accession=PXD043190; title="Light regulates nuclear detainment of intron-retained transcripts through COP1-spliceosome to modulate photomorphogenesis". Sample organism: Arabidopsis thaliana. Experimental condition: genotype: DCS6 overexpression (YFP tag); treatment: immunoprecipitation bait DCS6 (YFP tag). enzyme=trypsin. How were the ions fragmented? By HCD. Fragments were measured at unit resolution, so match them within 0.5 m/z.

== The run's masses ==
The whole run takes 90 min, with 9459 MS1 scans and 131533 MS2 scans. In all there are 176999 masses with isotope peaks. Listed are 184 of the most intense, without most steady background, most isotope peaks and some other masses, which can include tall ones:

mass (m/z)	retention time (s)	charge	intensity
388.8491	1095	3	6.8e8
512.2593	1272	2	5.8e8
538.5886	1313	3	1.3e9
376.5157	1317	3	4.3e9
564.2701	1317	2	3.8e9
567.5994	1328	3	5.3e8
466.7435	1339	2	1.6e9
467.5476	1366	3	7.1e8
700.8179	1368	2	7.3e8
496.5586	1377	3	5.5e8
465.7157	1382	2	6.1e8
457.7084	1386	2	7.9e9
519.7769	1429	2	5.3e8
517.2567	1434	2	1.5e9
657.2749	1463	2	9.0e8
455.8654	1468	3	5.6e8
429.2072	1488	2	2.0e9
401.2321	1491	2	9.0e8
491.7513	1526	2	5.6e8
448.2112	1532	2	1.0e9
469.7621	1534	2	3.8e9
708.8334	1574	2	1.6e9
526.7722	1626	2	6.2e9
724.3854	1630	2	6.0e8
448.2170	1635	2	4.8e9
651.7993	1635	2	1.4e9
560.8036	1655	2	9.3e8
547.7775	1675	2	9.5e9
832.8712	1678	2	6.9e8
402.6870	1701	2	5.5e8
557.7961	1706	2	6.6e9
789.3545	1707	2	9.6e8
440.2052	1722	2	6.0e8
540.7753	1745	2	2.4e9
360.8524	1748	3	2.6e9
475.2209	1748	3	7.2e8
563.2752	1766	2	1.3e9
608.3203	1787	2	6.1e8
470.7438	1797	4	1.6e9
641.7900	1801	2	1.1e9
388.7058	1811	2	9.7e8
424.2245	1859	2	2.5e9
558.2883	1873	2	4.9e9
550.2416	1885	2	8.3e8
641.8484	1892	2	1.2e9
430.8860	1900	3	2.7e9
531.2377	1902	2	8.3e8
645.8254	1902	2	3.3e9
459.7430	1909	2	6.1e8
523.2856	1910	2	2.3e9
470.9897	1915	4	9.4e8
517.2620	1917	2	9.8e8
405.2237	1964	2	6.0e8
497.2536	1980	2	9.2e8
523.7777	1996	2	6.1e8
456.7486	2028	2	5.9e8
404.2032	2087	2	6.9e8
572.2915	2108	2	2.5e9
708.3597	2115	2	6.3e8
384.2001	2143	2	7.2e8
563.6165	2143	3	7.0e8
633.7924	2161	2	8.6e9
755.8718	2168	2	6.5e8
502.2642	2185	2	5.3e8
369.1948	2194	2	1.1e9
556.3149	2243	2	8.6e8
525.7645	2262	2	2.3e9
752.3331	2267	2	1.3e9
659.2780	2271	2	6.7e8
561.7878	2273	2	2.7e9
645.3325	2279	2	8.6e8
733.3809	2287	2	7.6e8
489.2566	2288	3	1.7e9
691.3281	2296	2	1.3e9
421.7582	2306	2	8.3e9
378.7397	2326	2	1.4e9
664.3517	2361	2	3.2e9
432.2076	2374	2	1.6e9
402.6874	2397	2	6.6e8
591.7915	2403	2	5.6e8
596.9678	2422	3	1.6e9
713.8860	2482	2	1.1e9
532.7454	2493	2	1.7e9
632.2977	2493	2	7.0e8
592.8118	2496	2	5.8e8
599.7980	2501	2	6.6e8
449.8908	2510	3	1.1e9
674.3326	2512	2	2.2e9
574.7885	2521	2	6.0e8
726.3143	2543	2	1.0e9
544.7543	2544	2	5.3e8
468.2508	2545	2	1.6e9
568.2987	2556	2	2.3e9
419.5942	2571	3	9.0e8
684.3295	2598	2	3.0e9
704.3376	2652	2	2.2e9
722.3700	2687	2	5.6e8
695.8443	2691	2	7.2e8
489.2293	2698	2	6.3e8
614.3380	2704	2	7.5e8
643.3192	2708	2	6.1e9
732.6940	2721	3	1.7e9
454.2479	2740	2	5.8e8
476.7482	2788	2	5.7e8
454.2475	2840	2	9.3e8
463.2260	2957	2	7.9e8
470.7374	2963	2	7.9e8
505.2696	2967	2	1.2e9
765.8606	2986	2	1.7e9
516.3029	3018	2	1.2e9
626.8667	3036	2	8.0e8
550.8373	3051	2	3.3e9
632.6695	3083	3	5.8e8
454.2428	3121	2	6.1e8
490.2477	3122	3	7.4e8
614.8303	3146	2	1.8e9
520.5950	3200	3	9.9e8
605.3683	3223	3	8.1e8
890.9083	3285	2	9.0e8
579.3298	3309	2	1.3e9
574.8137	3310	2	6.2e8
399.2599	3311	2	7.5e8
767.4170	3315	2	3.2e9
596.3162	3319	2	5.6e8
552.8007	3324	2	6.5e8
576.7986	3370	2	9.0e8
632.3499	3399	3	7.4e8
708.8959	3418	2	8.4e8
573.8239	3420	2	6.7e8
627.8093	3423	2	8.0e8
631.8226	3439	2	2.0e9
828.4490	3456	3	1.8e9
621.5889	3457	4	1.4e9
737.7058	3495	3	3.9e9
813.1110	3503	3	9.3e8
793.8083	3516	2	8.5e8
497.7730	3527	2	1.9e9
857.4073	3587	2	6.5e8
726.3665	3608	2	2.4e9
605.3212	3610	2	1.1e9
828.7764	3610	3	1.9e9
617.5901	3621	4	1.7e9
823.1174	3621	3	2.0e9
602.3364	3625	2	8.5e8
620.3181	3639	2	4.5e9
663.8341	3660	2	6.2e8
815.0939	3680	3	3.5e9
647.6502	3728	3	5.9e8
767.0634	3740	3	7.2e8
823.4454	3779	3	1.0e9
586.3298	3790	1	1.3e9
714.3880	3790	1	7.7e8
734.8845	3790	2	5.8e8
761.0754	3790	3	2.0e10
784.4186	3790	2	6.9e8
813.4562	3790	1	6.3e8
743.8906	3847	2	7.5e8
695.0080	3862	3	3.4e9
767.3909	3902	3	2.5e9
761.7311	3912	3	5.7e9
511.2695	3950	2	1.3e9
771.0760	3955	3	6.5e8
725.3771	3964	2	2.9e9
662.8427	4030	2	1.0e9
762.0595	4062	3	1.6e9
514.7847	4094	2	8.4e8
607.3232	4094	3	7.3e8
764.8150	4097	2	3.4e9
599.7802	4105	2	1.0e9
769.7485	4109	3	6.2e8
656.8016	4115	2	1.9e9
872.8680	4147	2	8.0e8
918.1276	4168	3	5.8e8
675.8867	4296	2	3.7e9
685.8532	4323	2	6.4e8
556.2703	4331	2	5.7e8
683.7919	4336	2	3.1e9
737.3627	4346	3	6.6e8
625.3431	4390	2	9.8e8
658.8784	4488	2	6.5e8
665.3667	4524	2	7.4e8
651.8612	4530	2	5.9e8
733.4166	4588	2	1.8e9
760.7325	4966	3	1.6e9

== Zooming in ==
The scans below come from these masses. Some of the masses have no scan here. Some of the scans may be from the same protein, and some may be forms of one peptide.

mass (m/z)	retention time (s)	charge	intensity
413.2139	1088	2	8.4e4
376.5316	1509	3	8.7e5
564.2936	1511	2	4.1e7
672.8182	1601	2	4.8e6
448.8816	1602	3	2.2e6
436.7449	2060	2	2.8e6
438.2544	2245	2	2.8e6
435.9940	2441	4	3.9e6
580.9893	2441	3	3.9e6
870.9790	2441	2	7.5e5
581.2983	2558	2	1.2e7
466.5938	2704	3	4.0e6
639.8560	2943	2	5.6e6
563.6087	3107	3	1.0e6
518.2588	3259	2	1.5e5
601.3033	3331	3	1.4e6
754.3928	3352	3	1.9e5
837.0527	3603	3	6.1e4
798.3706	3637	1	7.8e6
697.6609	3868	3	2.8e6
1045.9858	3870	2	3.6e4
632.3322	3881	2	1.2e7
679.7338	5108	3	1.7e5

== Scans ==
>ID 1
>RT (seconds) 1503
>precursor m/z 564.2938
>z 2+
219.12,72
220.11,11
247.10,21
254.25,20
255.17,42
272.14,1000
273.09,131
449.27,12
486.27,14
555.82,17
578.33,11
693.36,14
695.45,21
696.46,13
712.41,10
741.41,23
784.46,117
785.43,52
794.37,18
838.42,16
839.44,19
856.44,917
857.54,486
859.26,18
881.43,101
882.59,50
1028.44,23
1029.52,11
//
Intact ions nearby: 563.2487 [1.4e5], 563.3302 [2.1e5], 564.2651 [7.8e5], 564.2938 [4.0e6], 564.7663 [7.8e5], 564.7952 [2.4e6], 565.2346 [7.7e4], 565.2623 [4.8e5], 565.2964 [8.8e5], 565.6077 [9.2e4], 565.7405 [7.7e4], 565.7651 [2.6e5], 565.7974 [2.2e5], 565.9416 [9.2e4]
Peptide: RDAEGVLDPR
Probability: 99%
Also possible: -
Source protein: non-specific serine/threonine protein kinase (At4g02630, O22764)
Peaks accounted for: 272.14 -> y2 or b2 | 741.41 -> b7 | 856.44 -> y8 | 857.54 -> y8 13C

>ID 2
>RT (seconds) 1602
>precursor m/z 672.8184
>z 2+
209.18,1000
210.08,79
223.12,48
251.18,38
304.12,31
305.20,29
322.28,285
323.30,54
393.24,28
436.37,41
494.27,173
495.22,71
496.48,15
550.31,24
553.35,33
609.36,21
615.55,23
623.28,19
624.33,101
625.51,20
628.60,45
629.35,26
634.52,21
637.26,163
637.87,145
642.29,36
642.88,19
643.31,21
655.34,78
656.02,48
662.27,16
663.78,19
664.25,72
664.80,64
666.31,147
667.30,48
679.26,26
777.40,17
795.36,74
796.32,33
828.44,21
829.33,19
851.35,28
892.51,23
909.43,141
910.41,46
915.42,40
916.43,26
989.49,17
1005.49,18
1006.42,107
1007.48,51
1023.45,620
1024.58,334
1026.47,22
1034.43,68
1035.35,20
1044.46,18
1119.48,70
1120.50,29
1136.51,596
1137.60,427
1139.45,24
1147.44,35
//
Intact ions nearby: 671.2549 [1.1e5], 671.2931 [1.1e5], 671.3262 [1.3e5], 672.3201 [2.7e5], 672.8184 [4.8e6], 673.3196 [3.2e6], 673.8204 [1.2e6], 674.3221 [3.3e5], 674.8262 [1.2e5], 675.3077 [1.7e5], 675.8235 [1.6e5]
Peptide: AHINNEGDTAFR
Probability: 99%
Also possible: -
Source protein: P-loop containing nucleoside triphosphate hydrolases superfamily protein (EMB2765, Q8L5Y4)
Peaks accounted for: 209.18 -> b2 | 322.28 -> y2 or b3 | 393.24 -> y3 | 436.37 -> b4 | 494.27 -> y4 | 495.22 -> y4 13C | 550.31 -> b5 | 609.36 -> y5 | 637.26 -> y11(2+) | 662.27 -> b6-NH3 | 666.31 -> y6 | 667.30 -> y6 13C | 679.26 -> b6 | 795.36 -> y7 | 796.32 -> y7 13C | 851.35 -> b8 | 909.43 -> y8 | 910.41 -> y8 13C | 1006.42 -> b10-NH3 or y9-NH3 | 1023.45 -> y9 | 1024.58 -> y9 13C | 1119.48 -> y10-NH3 | 1120.50 -> y10-NH3 13C | 1136.51 -> y10 | 1137.60 -> y10 13C

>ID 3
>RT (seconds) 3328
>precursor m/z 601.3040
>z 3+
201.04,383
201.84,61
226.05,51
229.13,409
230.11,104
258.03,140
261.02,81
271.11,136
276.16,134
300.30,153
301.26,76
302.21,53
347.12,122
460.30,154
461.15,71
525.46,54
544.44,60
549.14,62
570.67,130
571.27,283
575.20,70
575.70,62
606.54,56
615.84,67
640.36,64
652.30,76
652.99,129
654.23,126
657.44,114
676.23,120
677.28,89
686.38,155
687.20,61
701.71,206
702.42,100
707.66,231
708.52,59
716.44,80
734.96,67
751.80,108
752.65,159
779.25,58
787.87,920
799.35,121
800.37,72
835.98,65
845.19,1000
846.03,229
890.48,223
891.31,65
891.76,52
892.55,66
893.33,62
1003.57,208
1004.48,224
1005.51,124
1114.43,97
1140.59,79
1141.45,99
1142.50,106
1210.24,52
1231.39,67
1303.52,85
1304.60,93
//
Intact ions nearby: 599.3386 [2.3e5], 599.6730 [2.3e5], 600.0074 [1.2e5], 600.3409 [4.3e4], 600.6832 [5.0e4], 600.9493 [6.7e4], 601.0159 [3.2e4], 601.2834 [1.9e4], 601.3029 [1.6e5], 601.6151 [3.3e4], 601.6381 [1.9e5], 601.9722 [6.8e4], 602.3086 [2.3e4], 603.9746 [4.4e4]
Peptide: LDAAQYHIDVTDIAEK
Probability: 99%
Also possible: -
Source protein: P-loop containing nucleoside triphosphate hydrolases superfamily protein (EMB2765, Q8L5Y4)
Peaks accounted for: 201.04 -> a2 | 229.13 -> b2 | 276.16 -> y2 | 300.30 -> b3 | 347.12 -> y3 | 460.30 -> y4 | 571.27 -> y10(2+) | 575.20 -> y5 | 652.30 -> y11(2+) | 676.23 -> y6 | 716.44 -> y12(2+) | 751.80 -> y13(2+) | 787.87 -> y14(2+) | 799.35 -> b7 | 800.37 -> b7 13C | 835.98 -> y15-H2O(2+) | 845.19 -> y15(2+) | 890.48 -> y8 | 891.31 -> y8 13C | 1003.57 -> y9 | 1140.59 -> y10 | 1303.52 -> y11

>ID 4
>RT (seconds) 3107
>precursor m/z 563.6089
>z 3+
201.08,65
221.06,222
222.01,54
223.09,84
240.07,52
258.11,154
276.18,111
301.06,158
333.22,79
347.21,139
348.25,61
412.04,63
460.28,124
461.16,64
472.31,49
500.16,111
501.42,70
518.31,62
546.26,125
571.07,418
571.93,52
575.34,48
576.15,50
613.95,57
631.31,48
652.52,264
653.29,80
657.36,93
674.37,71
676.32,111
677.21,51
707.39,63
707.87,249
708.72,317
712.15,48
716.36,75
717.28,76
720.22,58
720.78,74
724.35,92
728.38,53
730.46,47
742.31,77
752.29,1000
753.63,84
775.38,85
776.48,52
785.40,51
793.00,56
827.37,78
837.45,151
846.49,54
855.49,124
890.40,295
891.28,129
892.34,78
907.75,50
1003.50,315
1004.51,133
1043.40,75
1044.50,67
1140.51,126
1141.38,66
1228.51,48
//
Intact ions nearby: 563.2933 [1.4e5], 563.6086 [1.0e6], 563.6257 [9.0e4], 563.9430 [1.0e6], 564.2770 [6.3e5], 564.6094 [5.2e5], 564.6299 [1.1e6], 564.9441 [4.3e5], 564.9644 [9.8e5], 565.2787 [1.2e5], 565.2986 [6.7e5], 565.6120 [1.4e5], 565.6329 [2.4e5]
Relative to scan 3, the neutral mass is about 113.09 Da lighter. Recurring here: that scan's y6, y8, y9, y10, y10(2+), y11(2+), y12(2+) and y13(2+).
Peptide: DAAQYHIDVTDIAEK
Probability: 99%
Also possible: -
Source protein: P-loop containing nucleoside triphosphate hydrolases superfamily protein (EMB2765, Q8L5Y4)
Peaks accounted for: 240.07 -> b3-H2O | 258.11 -> b3 | 276.18 -> y2 | 347.21 -> y3 | 460.28 -> y4 | 571.07 -> y10(2+) | 575.34 -> y5 | 652.52 -> y11(2+) | 676.32 -> y6 | 677.21 -> y6 13C | 716.36 -> y12(2+) | 752.29 -> y13(2+) | 775.38 -> y7 | 776.48 -> y7 13C | 890.40 -> y8 | 891.28 -> y8 13C | 1003.50 -> y9 | 1004.51 -> y9 13C | 1140.51 -> y10 | 1141.38 -> y10 13C

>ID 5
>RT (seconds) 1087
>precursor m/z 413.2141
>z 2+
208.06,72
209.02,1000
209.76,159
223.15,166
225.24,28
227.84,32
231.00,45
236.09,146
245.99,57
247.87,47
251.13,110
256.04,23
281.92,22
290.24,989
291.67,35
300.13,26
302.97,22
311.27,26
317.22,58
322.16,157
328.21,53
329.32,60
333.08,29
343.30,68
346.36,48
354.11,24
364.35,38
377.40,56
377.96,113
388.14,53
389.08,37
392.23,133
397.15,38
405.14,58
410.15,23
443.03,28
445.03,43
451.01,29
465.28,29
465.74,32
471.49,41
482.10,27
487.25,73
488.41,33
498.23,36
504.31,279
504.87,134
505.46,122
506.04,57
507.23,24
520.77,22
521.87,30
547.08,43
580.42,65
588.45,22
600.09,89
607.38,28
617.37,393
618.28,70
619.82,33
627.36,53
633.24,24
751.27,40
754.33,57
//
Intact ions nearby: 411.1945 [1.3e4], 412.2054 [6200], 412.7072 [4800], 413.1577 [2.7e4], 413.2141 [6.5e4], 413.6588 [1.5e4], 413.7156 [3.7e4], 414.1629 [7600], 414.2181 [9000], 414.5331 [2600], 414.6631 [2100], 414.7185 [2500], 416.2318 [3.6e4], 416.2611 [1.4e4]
Peptide: AHIVDDR
Probability: 98%
Also possible: -
Source protein: P-loop containing nucleoside triphosphate hydrolases superfamily protein (EMB2765, Q8L5Y4)
Peaks accounted for: 209.02 -> b2 | 290.24 -> y2 | 322.16 -> b3 | 377.96 -> y6(2+) | 388.14 -> y3-NH3 | 405.14 -> y3 | 504.31 -> y4 | 617.37 -> y5 | 618.28 -> y5 13C | 633.24 -> b6-H2O | 754.33 -> y6

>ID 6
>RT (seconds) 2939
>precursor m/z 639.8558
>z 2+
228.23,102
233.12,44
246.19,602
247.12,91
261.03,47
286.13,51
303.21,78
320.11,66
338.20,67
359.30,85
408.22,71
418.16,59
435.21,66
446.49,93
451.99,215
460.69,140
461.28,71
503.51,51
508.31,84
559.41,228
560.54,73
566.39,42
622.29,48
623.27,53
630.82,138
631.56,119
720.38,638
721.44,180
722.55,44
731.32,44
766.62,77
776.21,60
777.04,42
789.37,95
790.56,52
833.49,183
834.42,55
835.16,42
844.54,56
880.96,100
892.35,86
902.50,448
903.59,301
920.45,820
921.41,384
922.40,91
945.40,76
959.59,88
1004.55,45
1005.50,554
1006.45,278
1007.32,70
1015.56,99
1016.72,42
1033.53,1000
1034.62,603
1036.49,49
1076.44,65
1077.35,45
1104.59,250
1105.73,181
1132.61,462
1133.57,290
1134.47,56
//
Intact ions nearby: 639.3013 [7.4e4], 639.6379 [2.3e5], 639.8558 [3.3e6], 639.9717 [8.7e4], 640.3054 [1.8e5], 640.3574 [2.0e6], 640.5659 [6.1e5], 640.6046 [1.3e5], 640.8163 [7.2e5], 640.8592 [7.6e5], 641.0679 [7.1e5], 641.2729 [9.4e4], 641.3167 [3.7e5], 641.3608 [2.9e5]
Peptide: YRDLGDLSIVK
Probability: 99%
Also possible: -
Source protein: P-loop containing nucleoside triphosphate hydrolases superfamily protein (EMB2765, Q8L5Y4)
Peaks accounted for: 228.23 -> y2-H2O | 246.19 -> y2 | 320.11 -> b2 | 359.30 -> y3 | 418.16 -> b3-NH3 | 435.21 -> b3 | 446.49 -> y4 | 460.69 -> b8(2+) | 559.41 -> y5 | 560.54 -> y5 13C | 630.82 -> parent-H2O(2+) | 720.38 -> b6 | 721.44 -> b6 13C | 833.49 -> b7 | 834.42 -> b7 13C | 844.54 -> y8 | 902.50 -> b8-H2O | 903.59 -> b8-H2O 13C | 920.45 -> b8 | 921.41 -> b8 13C | 959.59 -> y9 | 1015.56 -> b9-H2O | 1016.72 -> b9-H2O 13C | 1033.53 -> b9 | 1034.62 -> b9 13C | 1104.59 -> a10 | 1132.61 -> b10 | 1133.57 -> b10 13C

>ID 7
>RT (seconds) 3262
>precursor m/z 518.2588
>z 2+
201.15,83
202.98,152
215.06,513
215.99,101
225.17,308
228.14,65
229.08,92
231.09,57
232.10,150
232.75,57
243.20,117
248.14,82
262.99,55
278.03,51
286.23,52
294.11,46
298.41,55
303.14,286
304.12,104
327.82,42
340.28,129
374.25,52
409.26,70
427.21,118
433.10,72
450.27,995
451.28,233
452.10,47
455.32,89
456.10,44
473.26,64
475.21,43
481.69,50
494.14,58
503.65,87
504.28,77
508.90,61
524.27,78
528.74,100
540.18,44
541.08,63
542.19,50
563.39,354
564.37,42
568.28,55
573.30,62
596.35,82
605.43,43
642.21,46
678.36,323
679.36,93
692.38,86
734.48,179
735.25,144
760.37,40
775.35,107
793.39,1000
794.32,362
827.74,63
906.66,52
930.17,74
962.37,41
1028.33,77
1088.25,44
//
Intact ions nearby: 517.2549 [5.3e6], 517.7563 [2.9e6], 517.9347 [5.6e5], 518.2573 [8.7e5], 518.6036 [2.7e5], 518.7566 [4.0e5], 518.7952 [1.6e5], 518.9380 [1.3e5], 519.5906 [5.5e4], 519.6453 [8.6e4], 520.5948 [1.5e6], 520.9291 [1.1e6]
Peptide: EIDDIFAGR
Probability: 99%
Also possible: -
Source protein: hypothetical protein (At5g11760, A0A654G0B1)
Peaks accounted for: 215.06 -> a2 | 225.17 -> b2-H2O | 232.10 -> y2 | 243.20 -> b2 | 286.23 -> y3-NH3 | 303.14 -> y3 | 450.27 -> y4 | 451.28 -> y4 13C | 455.32 -> b4-H2O | 473.26 -> b4 | 563.39 -> y5 | 564.37 -> y5 13C | 568.28 -> b5-H2O | 678.36 -> y6 | 679.36 -> y6 13C | 775.35 -> y7-H2O | 793.39 -> y7 | 794.32 -> y7 13C | 906.66 -> y8

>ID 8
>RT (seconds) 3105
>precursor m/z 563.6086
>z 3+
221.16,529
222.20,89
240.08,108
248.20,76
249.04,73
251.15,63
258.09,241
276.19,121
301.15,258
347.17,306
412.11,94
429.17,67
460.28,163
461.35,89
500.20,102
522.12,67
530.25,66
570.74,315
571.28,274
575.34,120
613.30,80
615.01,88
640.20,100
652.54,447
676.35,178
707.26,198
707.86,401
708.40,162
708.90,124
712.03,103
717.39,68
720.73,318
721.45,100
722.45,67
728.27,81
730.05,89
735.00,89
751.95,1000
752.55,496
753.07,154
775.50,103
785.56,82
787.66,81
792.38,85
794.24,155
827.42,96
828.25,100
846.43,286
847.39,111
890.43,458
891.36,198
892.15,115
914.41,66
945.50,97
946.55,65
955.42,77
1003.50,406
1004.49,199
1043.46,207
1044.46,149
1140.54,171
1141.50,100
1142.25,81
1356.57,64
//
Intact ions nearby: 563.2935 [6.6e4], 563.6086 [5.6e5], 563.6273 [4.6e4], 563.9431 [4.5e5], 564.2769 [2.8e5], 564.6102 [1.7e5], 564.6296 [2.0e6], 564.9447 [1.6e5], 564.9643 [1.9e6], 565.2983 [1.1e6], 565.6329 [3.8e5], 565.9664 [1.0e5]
The same precursor as scan 4 and at about the same time. The peaks in common include scan 4's y6, y7, y8, y9, y10, y10(2+), y11(2+) and y13(2+).
Peptide: DAAQYHIDVTDIAEK
Probability: 99%
Also possible: -
Source protein: P-loop containing nucleoside triphosphate hydrolases superfamily protein (EMB2765, Q8L5Y4)
Peaks accounted for: 240.08 -> b3-H2O | 258.09 -> b3 | 276.19 -> y2 | 347.17 -> y3 | 460.28 -> y4 | 570.74 -> y10(2+) | 575.34 -> y5 | 652.54 -> y11(2+) | 676.35 -> y6 | 707.26 -> b13(2+) or y12-H2O(2+) | 751.95 -> y13(2+) | 775.50 -> y7 | 787.66 -> y14(2+) | 890.43 -> y8 | 891.36 -> y8 13C | 914.41 -> b8 | 1003.50 -> y9 | 1004.49 -> y9 13C | 1140.54 -> y10 | 1141.50 -> y10 13C

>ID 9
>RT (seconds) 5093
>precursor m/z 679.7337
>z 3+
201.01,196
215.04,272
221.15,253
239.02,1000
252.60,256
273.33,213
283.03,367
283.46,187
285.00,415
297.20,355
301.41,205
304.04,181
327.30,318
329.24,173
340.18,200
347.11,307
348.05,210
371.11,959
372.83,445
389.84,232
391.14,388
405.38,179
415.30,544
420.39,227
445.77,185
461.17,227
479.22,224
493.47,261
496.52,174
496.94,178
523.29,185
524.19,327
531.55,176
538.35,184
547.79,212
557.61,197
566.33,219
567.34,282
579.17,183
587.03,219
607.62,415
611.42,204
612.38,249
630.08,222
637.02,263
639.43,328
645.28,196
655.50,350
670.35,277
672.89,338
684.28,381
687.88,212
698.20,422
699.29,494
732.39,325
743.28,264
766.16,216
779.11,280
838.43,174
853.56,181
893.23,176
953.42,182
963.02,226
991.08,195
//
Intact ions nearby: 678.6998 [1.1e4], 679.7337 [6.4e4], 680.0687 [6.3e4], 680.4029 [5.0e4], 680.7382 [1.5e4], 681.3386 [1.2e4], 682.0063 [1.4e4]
Peptide: no reliable match

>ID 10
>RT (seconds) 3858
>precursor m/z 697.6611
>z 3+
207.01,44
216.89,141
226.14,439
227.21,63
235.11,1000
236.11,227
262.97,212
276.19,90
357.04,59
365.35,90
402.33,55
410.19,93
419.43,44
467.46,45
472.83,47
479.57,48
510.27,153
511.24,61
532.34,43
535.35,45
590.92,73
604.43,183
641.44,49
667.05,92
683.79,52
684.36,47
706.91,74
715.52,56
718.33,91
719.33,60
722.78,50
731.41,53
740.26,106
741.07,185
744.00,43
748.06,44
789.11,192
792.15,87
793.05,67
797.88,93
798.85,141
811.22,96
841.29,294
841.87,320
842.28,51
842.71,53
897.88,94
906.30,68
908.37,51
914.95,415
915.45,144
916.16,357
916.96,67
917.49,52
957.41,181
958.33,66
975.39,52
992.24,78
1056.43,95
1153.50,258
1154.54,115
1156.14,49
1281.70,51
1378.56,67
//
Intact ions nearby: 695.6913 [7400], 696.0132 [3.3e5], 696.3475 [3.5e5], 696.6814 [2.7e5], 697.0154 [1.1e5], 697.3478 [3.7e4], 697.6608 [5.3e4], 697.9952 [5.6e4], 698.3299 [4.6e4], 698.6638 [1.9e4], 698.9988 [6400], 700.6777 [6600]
Peptide: DFFSDTPKPVFNGESFEK
Probability: 99%
Also possible: -
Source protein: P-loop containing nucleoside triphosphate hydrolases superfamily protein (EMB2765, Q8L5Y4)
Peaks accounted for: 235.11 -> a2 | 262.97 -> b2 | 276.19 -> y2 | 410.19 -> b3 | 510.27 -> y4 | 511.24 -> y4 13C | 718.33 -> b13-NH3(2+) or b13-H2O(2+) | 731.41 -> y13-H2O(2+) | 740.26 -> y13(2+) | 797.88 -> y14(2+) | 841.87 -> y15(2+) | 908.37 -> b16(2+) | 914.95 -> y16(2+) | 957.41 -> y8 | 958.33 -> y8 13C | 1056.43 -> y9 | 1153.50 -> y10 | 1154.54 -> y10 13C

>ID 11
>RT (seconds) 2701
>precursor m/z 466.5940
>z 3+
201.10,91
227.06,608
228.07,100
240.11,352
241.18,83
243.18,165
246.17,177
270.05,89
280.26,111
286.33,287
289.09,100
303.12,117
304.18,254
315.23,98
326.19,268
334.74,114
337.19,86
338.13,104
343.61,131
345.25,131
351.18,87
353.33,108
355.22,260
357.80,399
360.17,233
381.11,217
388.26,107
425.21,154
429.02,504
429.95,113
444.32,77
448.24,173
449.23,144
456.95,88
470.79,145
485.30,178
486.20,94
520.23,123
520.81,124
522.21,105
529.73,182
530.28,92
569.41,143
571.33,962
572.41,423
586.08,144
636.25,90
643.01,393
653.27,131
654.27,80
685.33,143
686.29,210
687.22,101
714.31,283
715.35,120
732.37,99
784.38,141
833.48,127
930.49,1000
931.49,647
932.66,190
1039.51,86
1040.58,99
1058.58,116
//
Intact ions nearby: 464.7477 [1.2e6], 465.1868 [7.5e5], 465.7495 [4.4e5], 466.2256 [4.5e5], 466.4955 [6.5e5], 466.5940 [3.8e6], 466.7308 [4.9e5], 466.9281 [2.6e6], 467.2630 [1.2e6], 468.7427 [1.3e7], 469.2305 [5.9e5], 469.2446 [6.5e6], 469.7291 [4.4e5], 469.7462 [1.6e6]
Peptide: LPEKPFDPEVVK
Probability: 99%
Also possible: -
Source protein: P-loop containing nucleoside triphosphate hydrolases superfamily protein (EMB2765, Q8L5Y4)
Peaks accounted for: 246.17 -> y2 | 286.33 -> y5(2+) | 343.61 -> y6(2+) | 345.25 -> y3 | 429.02 -> y11(3+) | 529.73 -> y9(2+) | 571.33 -> y5 | 572.41 -> y5 13C | 643.01 -> y11(2+) | 686.29 -> y6 | 687.22 -> y6 13C | 833.48 -> y7 | 930.49 -> y8 | 931.49 -> y8 13C | 1058.58 -> y9

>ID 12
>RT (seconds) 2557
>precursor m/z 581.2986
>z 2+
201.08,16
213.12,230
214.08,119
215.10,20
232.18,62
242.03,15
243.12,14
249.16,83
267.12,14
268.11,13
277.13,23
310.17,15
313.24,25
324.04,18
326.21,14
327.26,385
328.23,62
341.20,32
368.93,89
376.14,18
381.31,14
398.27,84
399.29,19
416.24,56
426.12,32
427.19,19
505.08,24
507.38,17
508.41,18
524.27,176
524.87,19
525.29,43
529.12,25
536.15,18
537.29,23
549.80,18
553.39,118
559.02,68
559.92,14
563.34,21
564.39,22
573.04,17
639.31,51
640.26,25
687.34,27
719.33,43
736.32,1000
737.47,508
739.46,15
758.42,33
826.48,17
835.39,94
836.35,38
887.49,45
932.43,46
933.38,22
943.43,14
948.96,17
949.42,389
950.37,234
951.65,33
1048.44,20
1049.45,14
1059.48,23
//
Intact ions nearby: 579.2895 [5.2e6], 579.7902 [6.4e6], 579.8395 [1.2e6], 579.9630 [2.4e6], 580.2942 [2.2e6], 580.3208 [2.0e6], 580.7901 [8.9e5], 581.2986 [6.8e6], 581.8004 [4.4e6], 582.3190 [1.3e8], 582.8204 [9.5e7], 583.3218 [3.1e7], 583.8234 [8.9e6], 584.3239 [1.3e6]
Peptide: LVNVPDYEGR
Probability: 99%
Also possible: -
Source protein: P-loop containing nucleoside triphosphate hydrolases superfamily protein (EMB2765, Q8L5Y4)
Peaks accounted for: 213.12 -> b2 | 232.18 -> y2 | 327.26 -> b3 | 368.93 -> y6(2+) | 398.27 -> a4 | 524.27 -> y4 | 639.31 -> y5 | 640.26 -> y5 13C | 719.33 -> y6-NH3 | 736.32 -> y6 | 737.47 -> y6 13C | 835.39 -> y7 | 836.35 -> y7 13C | 932.43 -> y8-NH3 | 933.38 -> y8-NH3 13C | 949.42 -> y8 | 950.37 -> y8 13C | 1048.44 -> y9 | 1049.45 -> y9 13C

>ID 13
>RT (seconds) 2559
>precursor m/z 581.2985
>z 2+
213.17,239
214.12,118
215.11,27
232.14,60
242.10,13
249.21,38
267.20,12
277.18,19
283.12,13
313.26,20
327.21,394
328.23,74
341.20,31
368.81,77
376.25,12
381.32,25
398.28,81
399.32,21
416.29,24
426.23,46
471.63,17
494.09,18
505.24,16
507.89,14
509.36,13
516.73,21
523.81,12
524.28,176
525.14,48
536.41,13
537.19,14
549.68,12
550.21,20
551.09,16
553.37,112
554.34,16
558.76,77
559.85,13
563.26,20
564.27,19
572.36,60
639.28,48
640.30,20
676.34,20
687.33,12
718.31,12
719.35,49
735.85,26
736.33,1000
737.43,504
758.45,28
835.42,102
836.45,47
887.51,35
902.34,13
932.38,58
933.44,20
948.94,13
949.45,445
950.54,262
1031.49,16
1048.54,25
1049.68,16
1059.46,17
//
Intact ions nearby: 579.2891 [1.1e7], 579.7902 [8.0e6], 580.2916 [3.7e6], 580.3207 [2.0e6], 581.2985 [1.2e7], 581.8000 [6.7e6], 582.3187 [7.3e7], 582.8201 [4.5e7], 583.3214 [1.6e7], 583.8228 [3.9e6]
The same precursor as scan 12 and at about the same time. Shared peaks include that scan's y2, y4, y5, y6, y6(2+), y7, y8 and y9.
Peptide: LVNVPDYEGR
Probability: 99%
Also possible: -
Source protein: P-loop containing nucleoside triphosphate hydrolases superfamily protein (EMB2765, Q8L5Y4)
Peaks accounted for: 213.17 -> b2 | 232.14 -> y2 | 327.21 -> b3 | 368.81 -> y6(2+) | 398.28 -> a4 | 426.23 -> b4 | 524.28 -> y4 | 525.14 -> y4 13C | 572.36 -> parent-H2O(2+) | 639.28 -> y5 | 640.30 -> y5 13C | 719.35 -> y6-NH3 | 736.33 -> y6 | 737.43 -> y6 13C | 835.42 -> y7 | 836.45 -> y7 13C | 932.38 -> y8-NH3 | 933.44 -> y8-NH3 13C | 949.45 -> y8 | 950.54 -> y8 13C | 1048.54 -> y9 | 1049.68 -> y9 13C

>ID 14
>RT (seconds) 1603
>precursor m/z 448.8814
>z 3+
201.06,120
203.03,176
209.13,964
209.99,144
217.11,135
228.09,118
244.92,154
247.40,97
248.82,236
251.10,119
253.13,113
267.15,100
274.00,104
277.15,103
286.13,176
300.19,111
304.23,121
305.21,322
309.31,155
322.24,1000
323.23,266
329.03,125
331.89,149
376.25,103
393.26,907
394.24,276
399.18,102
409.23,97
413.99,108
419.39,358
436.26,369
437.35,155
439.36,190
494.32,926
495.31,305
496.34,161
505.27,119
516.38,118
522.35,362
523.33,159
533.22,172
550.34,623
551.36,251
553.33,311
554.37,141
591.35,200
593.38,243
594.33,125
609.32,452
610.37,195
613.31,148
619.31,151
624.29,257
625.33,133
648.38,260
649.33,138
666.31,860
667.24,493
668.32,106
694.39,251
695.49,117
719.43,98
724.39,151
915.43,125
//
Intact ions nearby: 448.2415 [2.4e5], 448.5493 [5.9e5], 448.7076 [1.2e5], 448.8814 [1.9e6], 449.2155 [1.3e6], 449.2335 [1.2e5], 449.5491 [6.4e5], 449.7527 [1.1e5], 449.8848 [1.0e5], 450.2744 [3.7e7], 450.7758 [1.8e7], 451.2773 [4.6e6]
The same neutral mass as scan 2, at another charge and at about the same time. Shared peaks include that scan's b2, b4, b5, y3, y4, y5 and y6.
Peptide: AHINNEGDTAFR
Probability: 99%
Also possible: -
Source protein: P-loop containing nucleoside triphosphate hydrolases superfamily protein (EMB2765, Q8L5Y4)
Peaks accounted for: 209.13 -> b2 | 304.23 -> b3-H2O or y2-H2O | 305.21 -> y5(2+) or y2-NH3 | 322.24 -> y2 or b3 | 376.25 -> y3-NH3 | 393.26 -> y3 | 394.24 -> y3 13C | 436.26 -> b4 | 494.32 -> y4 | 495.31 -> y4 13C | 522.35 -> a5 | 550.34 -> b5 | 551.36 -> b5 13C | 591.35 -> y5-H2O | 609.32 -> y5 | 610.37 -> y5 13C | 666.31 -> y6 | 667.24 -> y6 13C

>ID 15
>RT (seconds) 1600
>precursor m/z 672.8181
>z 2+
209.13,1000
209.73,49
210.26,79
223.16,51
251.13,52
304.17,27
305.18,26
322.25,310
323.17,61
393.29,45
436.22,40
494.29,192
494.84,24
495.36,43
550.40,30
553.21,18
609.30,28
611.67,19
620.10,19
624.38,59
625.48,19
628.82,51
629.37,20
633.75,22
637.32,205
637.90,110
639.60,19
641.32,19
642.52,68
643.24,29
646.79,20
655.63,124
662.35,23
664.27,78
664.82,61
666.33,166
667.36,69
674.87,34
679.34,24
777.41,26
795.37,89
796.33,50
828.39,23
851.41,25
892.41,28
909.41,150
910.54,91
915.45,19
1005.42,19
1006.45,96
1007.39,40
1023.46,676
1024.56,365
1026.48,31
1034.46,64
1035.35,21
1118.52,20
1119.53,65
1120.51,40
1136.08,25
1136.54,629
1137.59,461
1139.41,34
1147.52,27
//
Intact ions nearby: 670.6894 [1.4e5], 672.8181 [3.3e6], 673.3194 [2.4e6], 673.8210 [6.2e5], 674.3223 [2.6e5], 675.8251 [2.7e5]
Same precursor as scan 2 and at about the same time. The peaks in common include scan 2's y4, y5, y6, y7, y8, y9, y10 and y11(2+).
Peptide: AHINNEGDTAFR
Probability: 99%
Also possible: -
Source protein: P-loop containing nucleoside triphosphate hydrolases superfamily protein (EMB2765, Q8L5Y4)
Peaks accounted for: 209.13 -> b2 | 322.25 -> y2 or b3 | 393.29 -> y3 | 436.22 -> b4 | 494.29 -> y4 | 550.40 -> b5 | 609.30 -> y5 | 637.32 -> y11(2+) | 662.35 -> b6-NH3 | 666.33 -> y6 | 667.36 -> y6 13C | 679.34 -> b6 | 777.41 -> y7-H2O | 795.37 -> y7 | 796.33 -> y7 13C | 851.41 -> b8 | 892.41 -> y8-NH3 | 909.41 -> y8 | 910.54 -> y8 13C | 1006.45 -> b10-NH3 or y9-NH3 | 1023.46 -> y9 | 1024.56 -> y9 13C | 1118.52 -> y10-H2O | 1119.53 -> y10-NH3 | 1120.51 -> y10-NH3 13C | 1136.54 -> y10 | 1137.59 -> y10 13C

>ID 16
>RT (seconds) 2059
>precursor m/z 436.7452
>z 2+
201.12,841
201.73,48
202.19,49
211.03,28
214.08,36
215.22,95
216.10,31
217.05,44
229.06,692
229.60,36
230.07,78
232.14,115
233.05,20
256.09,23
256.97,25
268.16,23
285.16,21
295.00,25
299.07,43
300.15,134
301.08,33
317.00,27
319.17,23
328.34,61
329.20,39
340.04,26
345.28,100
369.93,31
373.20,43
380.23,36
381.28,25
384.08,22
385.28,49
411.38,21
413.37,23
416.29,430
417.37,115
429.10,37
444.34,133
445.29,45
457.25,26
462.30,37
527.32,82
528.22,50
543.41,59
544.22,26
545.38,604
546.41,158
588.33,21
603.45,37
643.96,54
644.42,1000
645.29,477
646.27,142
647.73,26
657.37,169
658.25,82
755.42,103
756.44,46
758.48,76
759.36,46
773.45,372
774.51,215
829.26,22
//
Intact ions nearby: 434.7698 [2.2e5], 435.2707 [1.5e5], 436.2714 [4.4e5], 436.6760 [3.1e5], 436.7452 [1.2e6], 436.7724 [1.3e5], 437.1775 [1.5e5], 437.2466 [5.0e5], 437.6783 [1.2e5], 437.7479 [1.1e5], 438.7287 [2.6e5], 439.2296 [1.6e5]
Peptide: VEVEAIGR
Probability: 99%
Also possible: -
Source protein: non-specific serine/threonine protein kinase (At4g02630, O22764)
Peaks accounted for: 201.12 -> a2 | 215.22 -> y2-NH3 | 229.06 -> b2 | 232.14 -> y2 | 300.15 -> a3 | 345.28 -> y3 | 416.29 -> y4 | 417.37 -> y4 13C | 457.25 -> b4 | 527.32 -> y5-H2O | 545.38 -> y5 | 546.41 -> y5 13C | 644.42 -> y6 | 645.29 -> y6 13C | 755.42 -> y7-H2O | 773.45 -> y7 | 774.51 -> y7 13C

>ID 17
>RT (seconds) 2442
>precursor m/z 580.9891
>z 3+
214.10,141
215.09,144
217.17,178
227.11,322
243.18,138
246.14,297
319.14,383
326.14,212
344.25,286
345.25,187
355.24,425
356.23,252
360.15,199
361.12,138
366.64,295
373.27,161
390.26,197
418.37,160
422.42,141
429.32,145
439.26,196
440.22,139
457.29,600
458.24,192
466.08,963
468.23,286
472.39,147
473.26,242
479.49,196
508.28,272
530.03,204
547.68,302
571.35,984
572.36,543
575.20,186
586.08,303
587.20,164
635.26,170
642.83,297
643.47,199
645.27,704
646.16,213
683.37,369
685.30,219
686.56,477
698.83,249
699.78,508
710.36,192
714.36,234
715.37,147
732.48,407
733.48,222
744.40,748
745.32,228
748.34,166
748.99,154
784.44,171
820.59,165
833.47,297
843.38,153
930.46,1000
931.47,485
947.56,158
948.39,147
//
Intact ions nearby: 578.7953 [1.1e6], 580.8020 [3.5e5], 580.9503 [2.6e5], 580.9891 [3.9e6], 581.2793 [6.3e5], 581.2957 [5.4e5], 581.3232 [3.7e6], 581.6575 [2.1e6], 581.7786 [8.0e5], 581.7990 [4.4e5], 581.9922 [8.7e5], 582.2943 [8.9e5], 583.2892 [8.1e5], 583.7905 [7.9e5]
Compared with scan 11, the neutral mass is about 343.19 Da heavier. Shared peaks include that scan's y2, y3, y5, y6, y7, y8, y9(2+) and y11(2+).
Peptide: TGGKLPEKPFDPEVVK
Probability: 99%
Also possible: -
Source protein: P-loop containing nucleoside triphosphate hydrolases superfamily protein (EMB2765, Q8L5Y4)
Peaks accounted for: 246.14 -> y2 | 326.14 -> b4-H2O | 344.25 -> b4 | 345.25 -> y3 | 429.32 -> a5 or y11(3+) | 439.26 -> b5-H2O | 457.29 -> b5 | 458.24 -> b5 13C | 466.08 -> y8(2+) | 530.03 -> y9(2+) | 547.68 -> y15(3+) | 571.35 -> y5 | 575.20 -> parent-H2O(3+) | 586.08 -> b11(2+) | 642.83 -> y11(2+) | 683.37 -> b7 | 686.56 -> y6 | 698.83 -> b13(2+) | 699.78 -> y12(2+) | 748.34 -> b14(2+) | 820.59 -> y15(2+) | 833.47 -> y7 | 930.46 -> y8 | 931.47 -> y8 13C

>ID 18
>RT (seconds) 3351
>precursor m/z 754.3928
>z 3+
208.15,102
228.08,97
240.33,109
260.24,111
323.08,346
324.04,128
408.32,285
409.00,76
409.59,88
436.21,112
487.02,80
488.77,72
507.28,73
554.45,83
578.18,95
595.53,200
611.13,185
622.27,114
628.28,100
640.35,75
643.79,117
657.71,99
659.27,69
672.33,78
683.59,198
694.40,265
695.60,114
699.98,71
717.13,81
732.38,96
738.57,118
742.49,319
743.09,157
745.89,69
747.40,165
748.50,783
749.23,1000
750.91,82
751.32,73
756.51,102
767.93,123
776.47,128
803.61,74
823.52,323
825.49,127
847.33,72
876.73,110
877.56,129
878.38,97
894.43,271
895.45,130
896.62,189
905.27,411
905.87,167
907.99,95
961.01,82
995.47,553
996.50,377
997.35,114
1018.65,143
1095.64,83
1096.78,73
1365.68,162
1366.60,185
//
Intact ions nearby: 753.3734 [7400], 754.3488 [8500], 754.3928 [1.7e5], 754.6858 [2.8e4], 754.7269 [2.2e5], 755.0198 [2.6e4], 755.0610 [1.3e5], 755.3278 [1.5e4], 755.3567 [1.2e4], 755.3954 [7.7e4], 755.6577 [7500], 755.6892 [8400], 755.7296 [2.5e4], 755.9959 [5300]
Peptide: QPNIGEEKPSSVTAEVTFSIK
Probability: 99%
Also possible: -
Source protein: P-loop containing nucleoside triphosphate hydrolases superfamily protein (EMB2765, Q8L5Y4)
Peaks accounted for: 208.15 -> b2-H2O | 260.24 -> y2 | 323.08 -> b3-NH3 | 436.21 -> b4-NH3 | 595.53 -> y5 | 622.27 -> b6-NH3 | 683.59 -> y13(2+) | 694.40 -> y6 | 738.57 -> y14-H2O(2+) | 747.40 -> y14(2+) | 748.50 -> parent-H2O(3+) | 751.32 -> b7-NH3 | 823.52 -> y7 | 876.73 -> y16(2+) | 894.43 -> y8 | 895.45 -> y8 13C | 896.62 -> b8 or y17-NH3(2+) | 905.27 -> y17(2+) | 995.47 -> y9 | 996.50 -> y9 13C | 1018.65 -> y19(2+) | 1365.68 -> y13

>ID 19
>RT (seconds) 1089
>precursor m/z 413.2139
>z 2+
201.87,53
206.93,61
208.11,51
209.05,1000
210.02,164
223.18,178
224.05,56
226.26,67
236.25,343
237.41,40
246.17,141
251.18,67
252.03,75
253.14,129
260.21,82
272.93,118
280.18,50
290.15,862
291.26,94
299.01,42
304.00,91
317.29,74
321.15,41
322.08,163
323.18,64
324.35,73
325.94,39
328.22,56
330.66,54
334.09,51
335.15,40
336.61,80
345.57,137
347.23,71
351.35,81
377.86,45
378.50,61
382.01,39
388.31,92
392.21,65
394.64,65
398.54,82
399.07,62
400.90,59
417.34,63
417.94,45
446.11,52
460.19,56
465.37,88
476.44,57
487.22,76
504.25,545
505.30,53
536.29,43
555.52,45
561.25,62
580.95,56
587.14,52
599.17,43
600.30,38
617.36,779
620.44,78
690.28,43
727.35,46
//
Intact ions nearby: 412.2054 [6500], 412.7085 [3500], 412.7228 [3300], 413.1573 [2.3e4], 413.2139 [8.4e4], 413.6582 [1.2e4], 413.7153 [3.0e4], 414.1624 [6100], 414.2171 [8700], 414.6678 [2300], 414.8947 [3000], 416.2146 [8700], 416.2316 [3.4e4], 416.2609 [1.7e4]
Same precursor as scan 5 and at about the same time. Recurring here: scan 5's b2, b3, y2, y4 and y5.
Peptide: AHIVDDR
Probability: 98%
Also possible: -
Source protein: P-loop containing nucleoside triphosphate hydrolases superfamily protein (EMB2765, Q8L5Y4)
Peaks accounted for: 209.05 -> b2 | 290.15 -> y2 | 322.08 -> b3 | 487.22 -> y4-NH3 | 504.25 -> y4 | 505.30 -> y4 13C | 536.29 -> b5 | 617.36 -> y5

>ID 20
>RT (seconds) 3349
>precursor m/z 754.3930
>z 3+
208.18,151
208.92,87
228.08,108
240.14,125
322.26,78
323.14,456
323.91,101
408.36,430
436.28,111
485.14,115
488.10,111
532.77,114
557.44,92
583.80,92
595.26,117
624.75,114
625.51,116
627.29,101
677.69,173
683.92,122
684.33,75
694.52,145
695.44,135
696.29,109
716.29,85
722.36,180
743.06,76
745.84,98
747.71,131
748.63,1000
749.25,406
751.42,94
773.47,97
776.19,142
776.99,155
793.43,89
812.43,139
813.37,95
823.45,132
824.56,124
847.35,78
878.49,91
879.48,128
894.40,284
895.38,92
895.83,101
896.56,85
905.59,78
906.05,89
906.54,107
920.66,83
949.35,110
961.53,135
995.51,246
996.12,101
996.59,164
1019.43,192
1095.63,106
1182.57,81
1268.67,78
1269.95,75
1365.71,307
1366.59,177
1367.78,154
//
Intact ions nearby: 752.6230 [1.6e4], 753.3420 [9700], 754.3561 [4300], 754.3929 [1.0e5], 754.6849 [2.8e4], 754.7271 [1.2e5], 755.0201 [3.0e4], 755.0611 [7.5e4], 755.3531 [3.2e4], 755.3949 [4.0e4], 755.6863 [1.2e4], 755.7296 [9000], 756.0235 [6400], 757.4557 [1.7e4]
The same precursor as scan 18 and at about the same time. Shared peaks include scan 18's y5, y6, y7, y8, y9 and y13.
Peptide: QPNIGEEKPSSVTAEVTFSIK
Probability: 99%
Also possible: -
Source protein: P-loop containing nucleoside triphosphate hydrolases superfamily protein (EMB2765, Q8L5Y4)
Peaks accounted for: 208.18 -> b2-H2O | 322.26 -> b3-H2O | 323.14 -> b3-NH3 | 595.26 -> y5 | 684.33 -> b13(2+) | 694.52 -> y6 | 748.63 -> parent-H2O(3+) | 812.43 -> y15(2+) | 823.45 -> y7 | 878.49 -> b8-H2O | 894.40 -> y8 | 895.38 -> y8 13C | 961.53 -> y18(2+) | 995.51 -> y9 | 1268.67 -> y12 | 1365.71 -> y13 | 1366.59 -> y13 13C

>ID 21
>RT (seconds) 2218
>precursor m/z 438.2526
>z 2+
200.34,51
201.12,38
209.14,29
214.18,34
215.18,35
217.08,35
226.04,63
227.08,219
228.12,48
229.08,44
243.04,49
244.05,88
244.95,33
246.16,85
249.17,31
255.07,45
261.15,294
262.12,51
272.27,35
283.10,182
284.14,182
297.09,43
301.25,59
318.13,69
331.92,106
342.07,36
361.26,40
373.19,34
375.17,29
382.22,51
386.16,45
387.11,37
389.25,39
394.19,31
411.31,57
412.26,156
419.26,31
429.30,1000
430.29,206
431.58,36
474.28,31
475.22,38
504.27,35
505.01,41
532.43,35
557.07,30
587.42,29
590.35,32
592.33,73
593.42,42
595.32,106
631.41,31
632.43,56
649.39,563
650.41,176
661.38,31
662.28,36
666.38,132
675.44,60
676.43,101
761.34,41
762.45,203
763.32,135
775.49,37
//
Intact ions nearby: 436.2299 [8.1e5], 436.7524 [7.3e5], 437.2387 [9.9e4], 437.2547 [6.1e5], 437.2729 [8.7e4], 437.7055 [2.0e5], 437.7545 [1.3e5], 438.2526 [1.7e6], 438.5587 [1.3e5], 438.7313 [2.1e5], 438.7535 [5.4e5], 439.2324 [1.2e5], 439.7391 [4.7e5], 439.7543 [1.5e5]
Peptide: LLGYPANK
Probability: 99%
Also possible: -
Source protein: P-loop containing nucleoside triphosphate hydrolases superfamily protein (EMB2765, Q8L5Y4)
Peaks accounted for: 209.14 -> b2-H2O | 227.08 -> b2 | 244.05 -> y2-NH3 | 261.15 -> y2 | 412.26 -> y4-NH3 | 592.33 -> y5 | 649.39 -> y6 | 650.41 -> y6 13C | 762.45 -> y7

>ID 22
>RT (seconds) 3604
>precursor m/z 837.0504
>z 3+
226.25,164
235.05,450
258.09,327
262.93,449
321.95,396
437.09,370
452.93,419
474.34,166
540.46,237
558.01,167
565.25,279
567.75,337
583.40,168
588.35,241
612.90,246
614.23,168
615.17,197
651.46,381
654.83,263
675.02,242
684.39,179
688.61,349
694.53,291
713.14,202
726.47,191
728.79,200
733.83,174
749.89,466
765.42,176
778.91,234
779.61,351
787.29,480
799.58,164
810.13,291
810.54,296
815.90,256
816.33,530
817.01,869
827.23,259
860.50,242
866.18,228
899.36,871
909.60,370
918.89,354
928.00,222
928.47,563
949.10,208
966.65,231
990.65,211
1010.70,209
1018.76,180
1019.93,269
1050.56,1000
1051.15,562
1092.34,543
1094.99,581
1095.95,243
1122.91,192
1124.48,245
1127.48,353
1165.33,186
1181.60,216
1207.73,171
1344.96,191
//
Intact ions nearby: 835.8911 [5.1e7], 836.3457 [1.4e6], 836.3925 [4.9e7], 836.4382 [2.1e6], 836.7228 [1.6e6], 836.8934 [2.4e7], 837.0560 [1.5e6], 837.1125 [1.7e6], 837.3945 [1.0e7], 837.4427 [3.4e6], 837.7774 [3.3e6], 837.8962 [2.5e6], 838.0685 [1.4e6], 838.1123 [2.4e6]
Relative to scan 10, the neutral mass is about 418.17 Da heavier. Recurring here: scan 10's b2. Shifted by that mass, divided by the ion's charge: that scan's y4 to 928.47 (y7 here), y15(2+) to 1050.56 (y18(2+) here), y16(2+) to 1124.48 (y19(2+) here).
Peptide: DFFSDTPKPVFNGESFEKDM[Oxidation]R
Probability: 99%
Also possible: -
Source protein: P-loop containing nucleoside triphosphate hydrolases superfamily protein (EMB2765, Q8L5Y4)
Peaks accounted for: 235.05 -> a2 | 262.93 -> b2 | 321.95 -> y2 | 437.09 -> y3 | 565.25 -> y4 | 567.75 -> b10(2+) | 615.17 -> y10(2+) | 688.61 -> y11(2+) | 713.14 -> b6 | 728.79 -> y12-H2O(2+) | 749.89 -> y19(3+) | 810.13 -> b7 | 899.36 -> y15(2+) or b16-H2O(2+) | 928.47 -> y7 | 1050.56 -> y18(2+) | 1094.99 -> b19(2+) | 1124.48 -> y19(2+)

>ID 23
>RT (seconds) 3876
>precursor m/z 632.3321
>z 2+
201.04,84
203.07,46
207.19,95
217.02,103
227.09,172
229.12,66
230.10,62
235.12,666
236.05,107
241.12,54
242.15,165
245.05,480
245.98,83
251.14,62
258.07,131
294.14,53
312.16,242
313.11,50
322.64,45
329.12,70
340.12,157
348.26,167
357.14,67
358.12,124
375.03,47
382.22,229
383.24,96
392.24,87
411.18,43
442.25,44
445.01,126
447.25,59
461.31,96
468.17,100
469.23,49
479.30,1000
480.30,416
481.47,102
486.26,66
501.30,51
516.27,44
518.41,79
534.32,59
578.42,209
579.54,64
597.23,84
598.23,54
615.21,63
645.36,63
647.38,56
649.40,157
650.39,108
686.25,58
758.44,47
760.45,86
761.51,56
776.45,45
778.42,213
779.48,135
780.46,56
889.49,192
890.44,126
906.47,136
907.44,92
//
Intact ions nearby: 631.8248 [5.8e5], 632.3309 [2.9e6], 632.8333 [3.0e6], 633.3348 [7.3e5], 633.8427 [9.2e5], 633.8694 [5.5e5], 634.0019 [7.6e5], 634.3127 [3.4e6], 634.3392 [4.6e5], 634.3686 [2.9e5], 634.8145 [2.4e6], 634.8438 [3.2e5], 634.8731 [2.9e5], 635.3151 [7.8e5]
Peptide: EDIQEAVPHLL
Probability: 99%
Also possible: -
Source protein: P-loop containing nucleoside triphosphate hydrolases superfamily protein (EMB2765, Q8L5Y4)
Peaks accounted for: 217.02 -> a2 | 227.09 -> b2-H2O | 245.05 -> b2 | 340.12 -> b3-H2O | 358.12 -> b3 | 382.22 -> y3 | 461.31 -> y4-H2O | 468.17 -> b4-H2O | 479.30 -> y4 | 480.30 -> y4 13C | 486.26 -> b4 | 578.42 -> y5 | 579.54 -> y5 13C | 597.23 -> b5-H2O | 615.21 -> b5 | 649.40 -> y6 | 686.25 -> b6 | 760.45 -> y7-H2O | 778.42 -> y7 | 779.48 -> y7 13C | 889.49 -> y8-NH3 | 890.44 -> y8-NH3 13C | 906.47 -> y8 | 907.44 -> y8 13C

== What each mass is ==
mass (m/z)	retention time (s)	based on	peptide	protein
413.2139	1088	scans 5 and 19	AHIVDDR	P-loop containing nucleoside triphosphate hydrolases superfamily protein (Q8L5Y4)
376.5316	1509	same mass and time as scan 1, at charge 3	RDAEGVLDPR	non-specific serine/threonine protein kinase (O22764)
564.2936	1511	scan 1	RDAEGVLDPR	non-specific serine/threonine protein kinase (O22764)
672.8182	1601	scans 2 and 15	AHINNEGDTAFR	P-loop containing nucleoside triphosphate hydrolases superfamily protein (Q8L5Y4)
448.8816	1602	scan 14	AHINNEGDTAFR	P-loop containing nucleoside triphosphate hydrolases superfamily protein (Q8L5Y4)
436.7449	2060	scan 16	VEVEAIGR	non-specific serine/threonine protein kinase (O22764)
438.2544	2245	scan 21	LLGYPANK	P-loop containing nucleoside triphosphate hydrolases superfamily protein (Q8L5Y4)
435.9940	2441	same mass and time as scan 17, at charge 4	TGGKLPEKPFDPEVVK	P-loop containing nucleoside triphosphate hydrolases superfamily protein (Q8L5Y4)
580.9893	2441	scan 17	TGGKLPEKPFDPEVVK	P-loop containing nucleoside triphosphate hydrolases superfamily protein (Q8L5Y4)
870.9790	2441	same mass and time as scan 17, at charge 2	TGGKLPEKPFDPEVVK	P-loop containing nucleoside triphosphate hydrolases superfamily protein (Q8L5Y4)
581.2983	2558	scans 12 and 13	LVNVPDYEGR	P-loop containing nucleoside triphosphate hydrolases superfamily protein (Q8L5Y4)
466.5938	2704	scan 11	LPEKPFDPEVVK	P-loop containing nucleoside triphosphate hydrolases superfamily protein (Q8L5Y4)
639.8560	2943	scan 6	YRDLGDLSIVK	P-loop containing nucleoside triphosphate hydrolases superfamily protein (Q8L5Y4)
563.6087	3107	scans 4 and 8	DAAQYHIDVTDIAEK	P-loop containing nucleoside triphosphate hydrolases superfamily protein (Q8L5Y4)
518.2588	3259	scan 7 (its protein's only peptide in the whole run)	EIDDIFAGR	hypothetical protein (A0A654G0B1) (rests on one peptide)
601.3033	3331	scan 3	LDAAQYHIDVTDIAEK	P-loop containing nucleoside triphosphate hydrolases superfamily protein (Q8L5Y4)
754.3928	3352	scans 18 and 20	QPNIGEEKPSSVTAEVTFSIK	P-loop containing nucleoside triphosphate hydrolases superfamily protein (Q8L5Y4)
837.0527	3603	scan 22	DFFSDTPKPVFNGESFEKDM[Oxidation]R	P-loop containing nucleoside triphosphate hydrolases superfamily protein (Q8L5Y4)
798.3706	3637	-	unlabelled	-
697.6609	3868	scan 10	DFFSDTPKPVFNGESFEK	P-loop containing nucleoside triphosphate hydrolases superfamily protein (Q8L5Y4)
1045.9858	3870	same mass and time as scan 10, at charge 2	DFFSDTPKPVFNGESFEK	P-loop containing nucleoside triphosphate hydrolases superfamily protein (Q8L5Y4)
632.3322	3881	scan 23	EDIQEAVPHLL	P-loop containing nucleoside triphosphate hydrolases superfamily protein (Q8L5Y4)
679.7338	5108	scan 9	unlabelled	-

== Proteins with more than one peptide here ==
- Scans 1 and 16: 2 peptides of non-specific serine/threonine protein kinase (At4g02630, O22764). These scans cover residues 205-212 and 387-396 of its 492 residues.
- Scans 2, 3, 4, 5, 6, 8, 10, 11, 12, 13, 14, 15, 17, 18, 19, 20, 21, 22 and 23: 13 peptides of P-loop containing nucleoside triphosphate hydrolases superfamily protein (EMB2765, Q8L5Y4). These scans cover residues 66-81, 528-550, 569-589, 681-696, 1033-1053, 1212-1222, 1240-1249, 1277-1284 and 1422-1428 of its 1509 residues.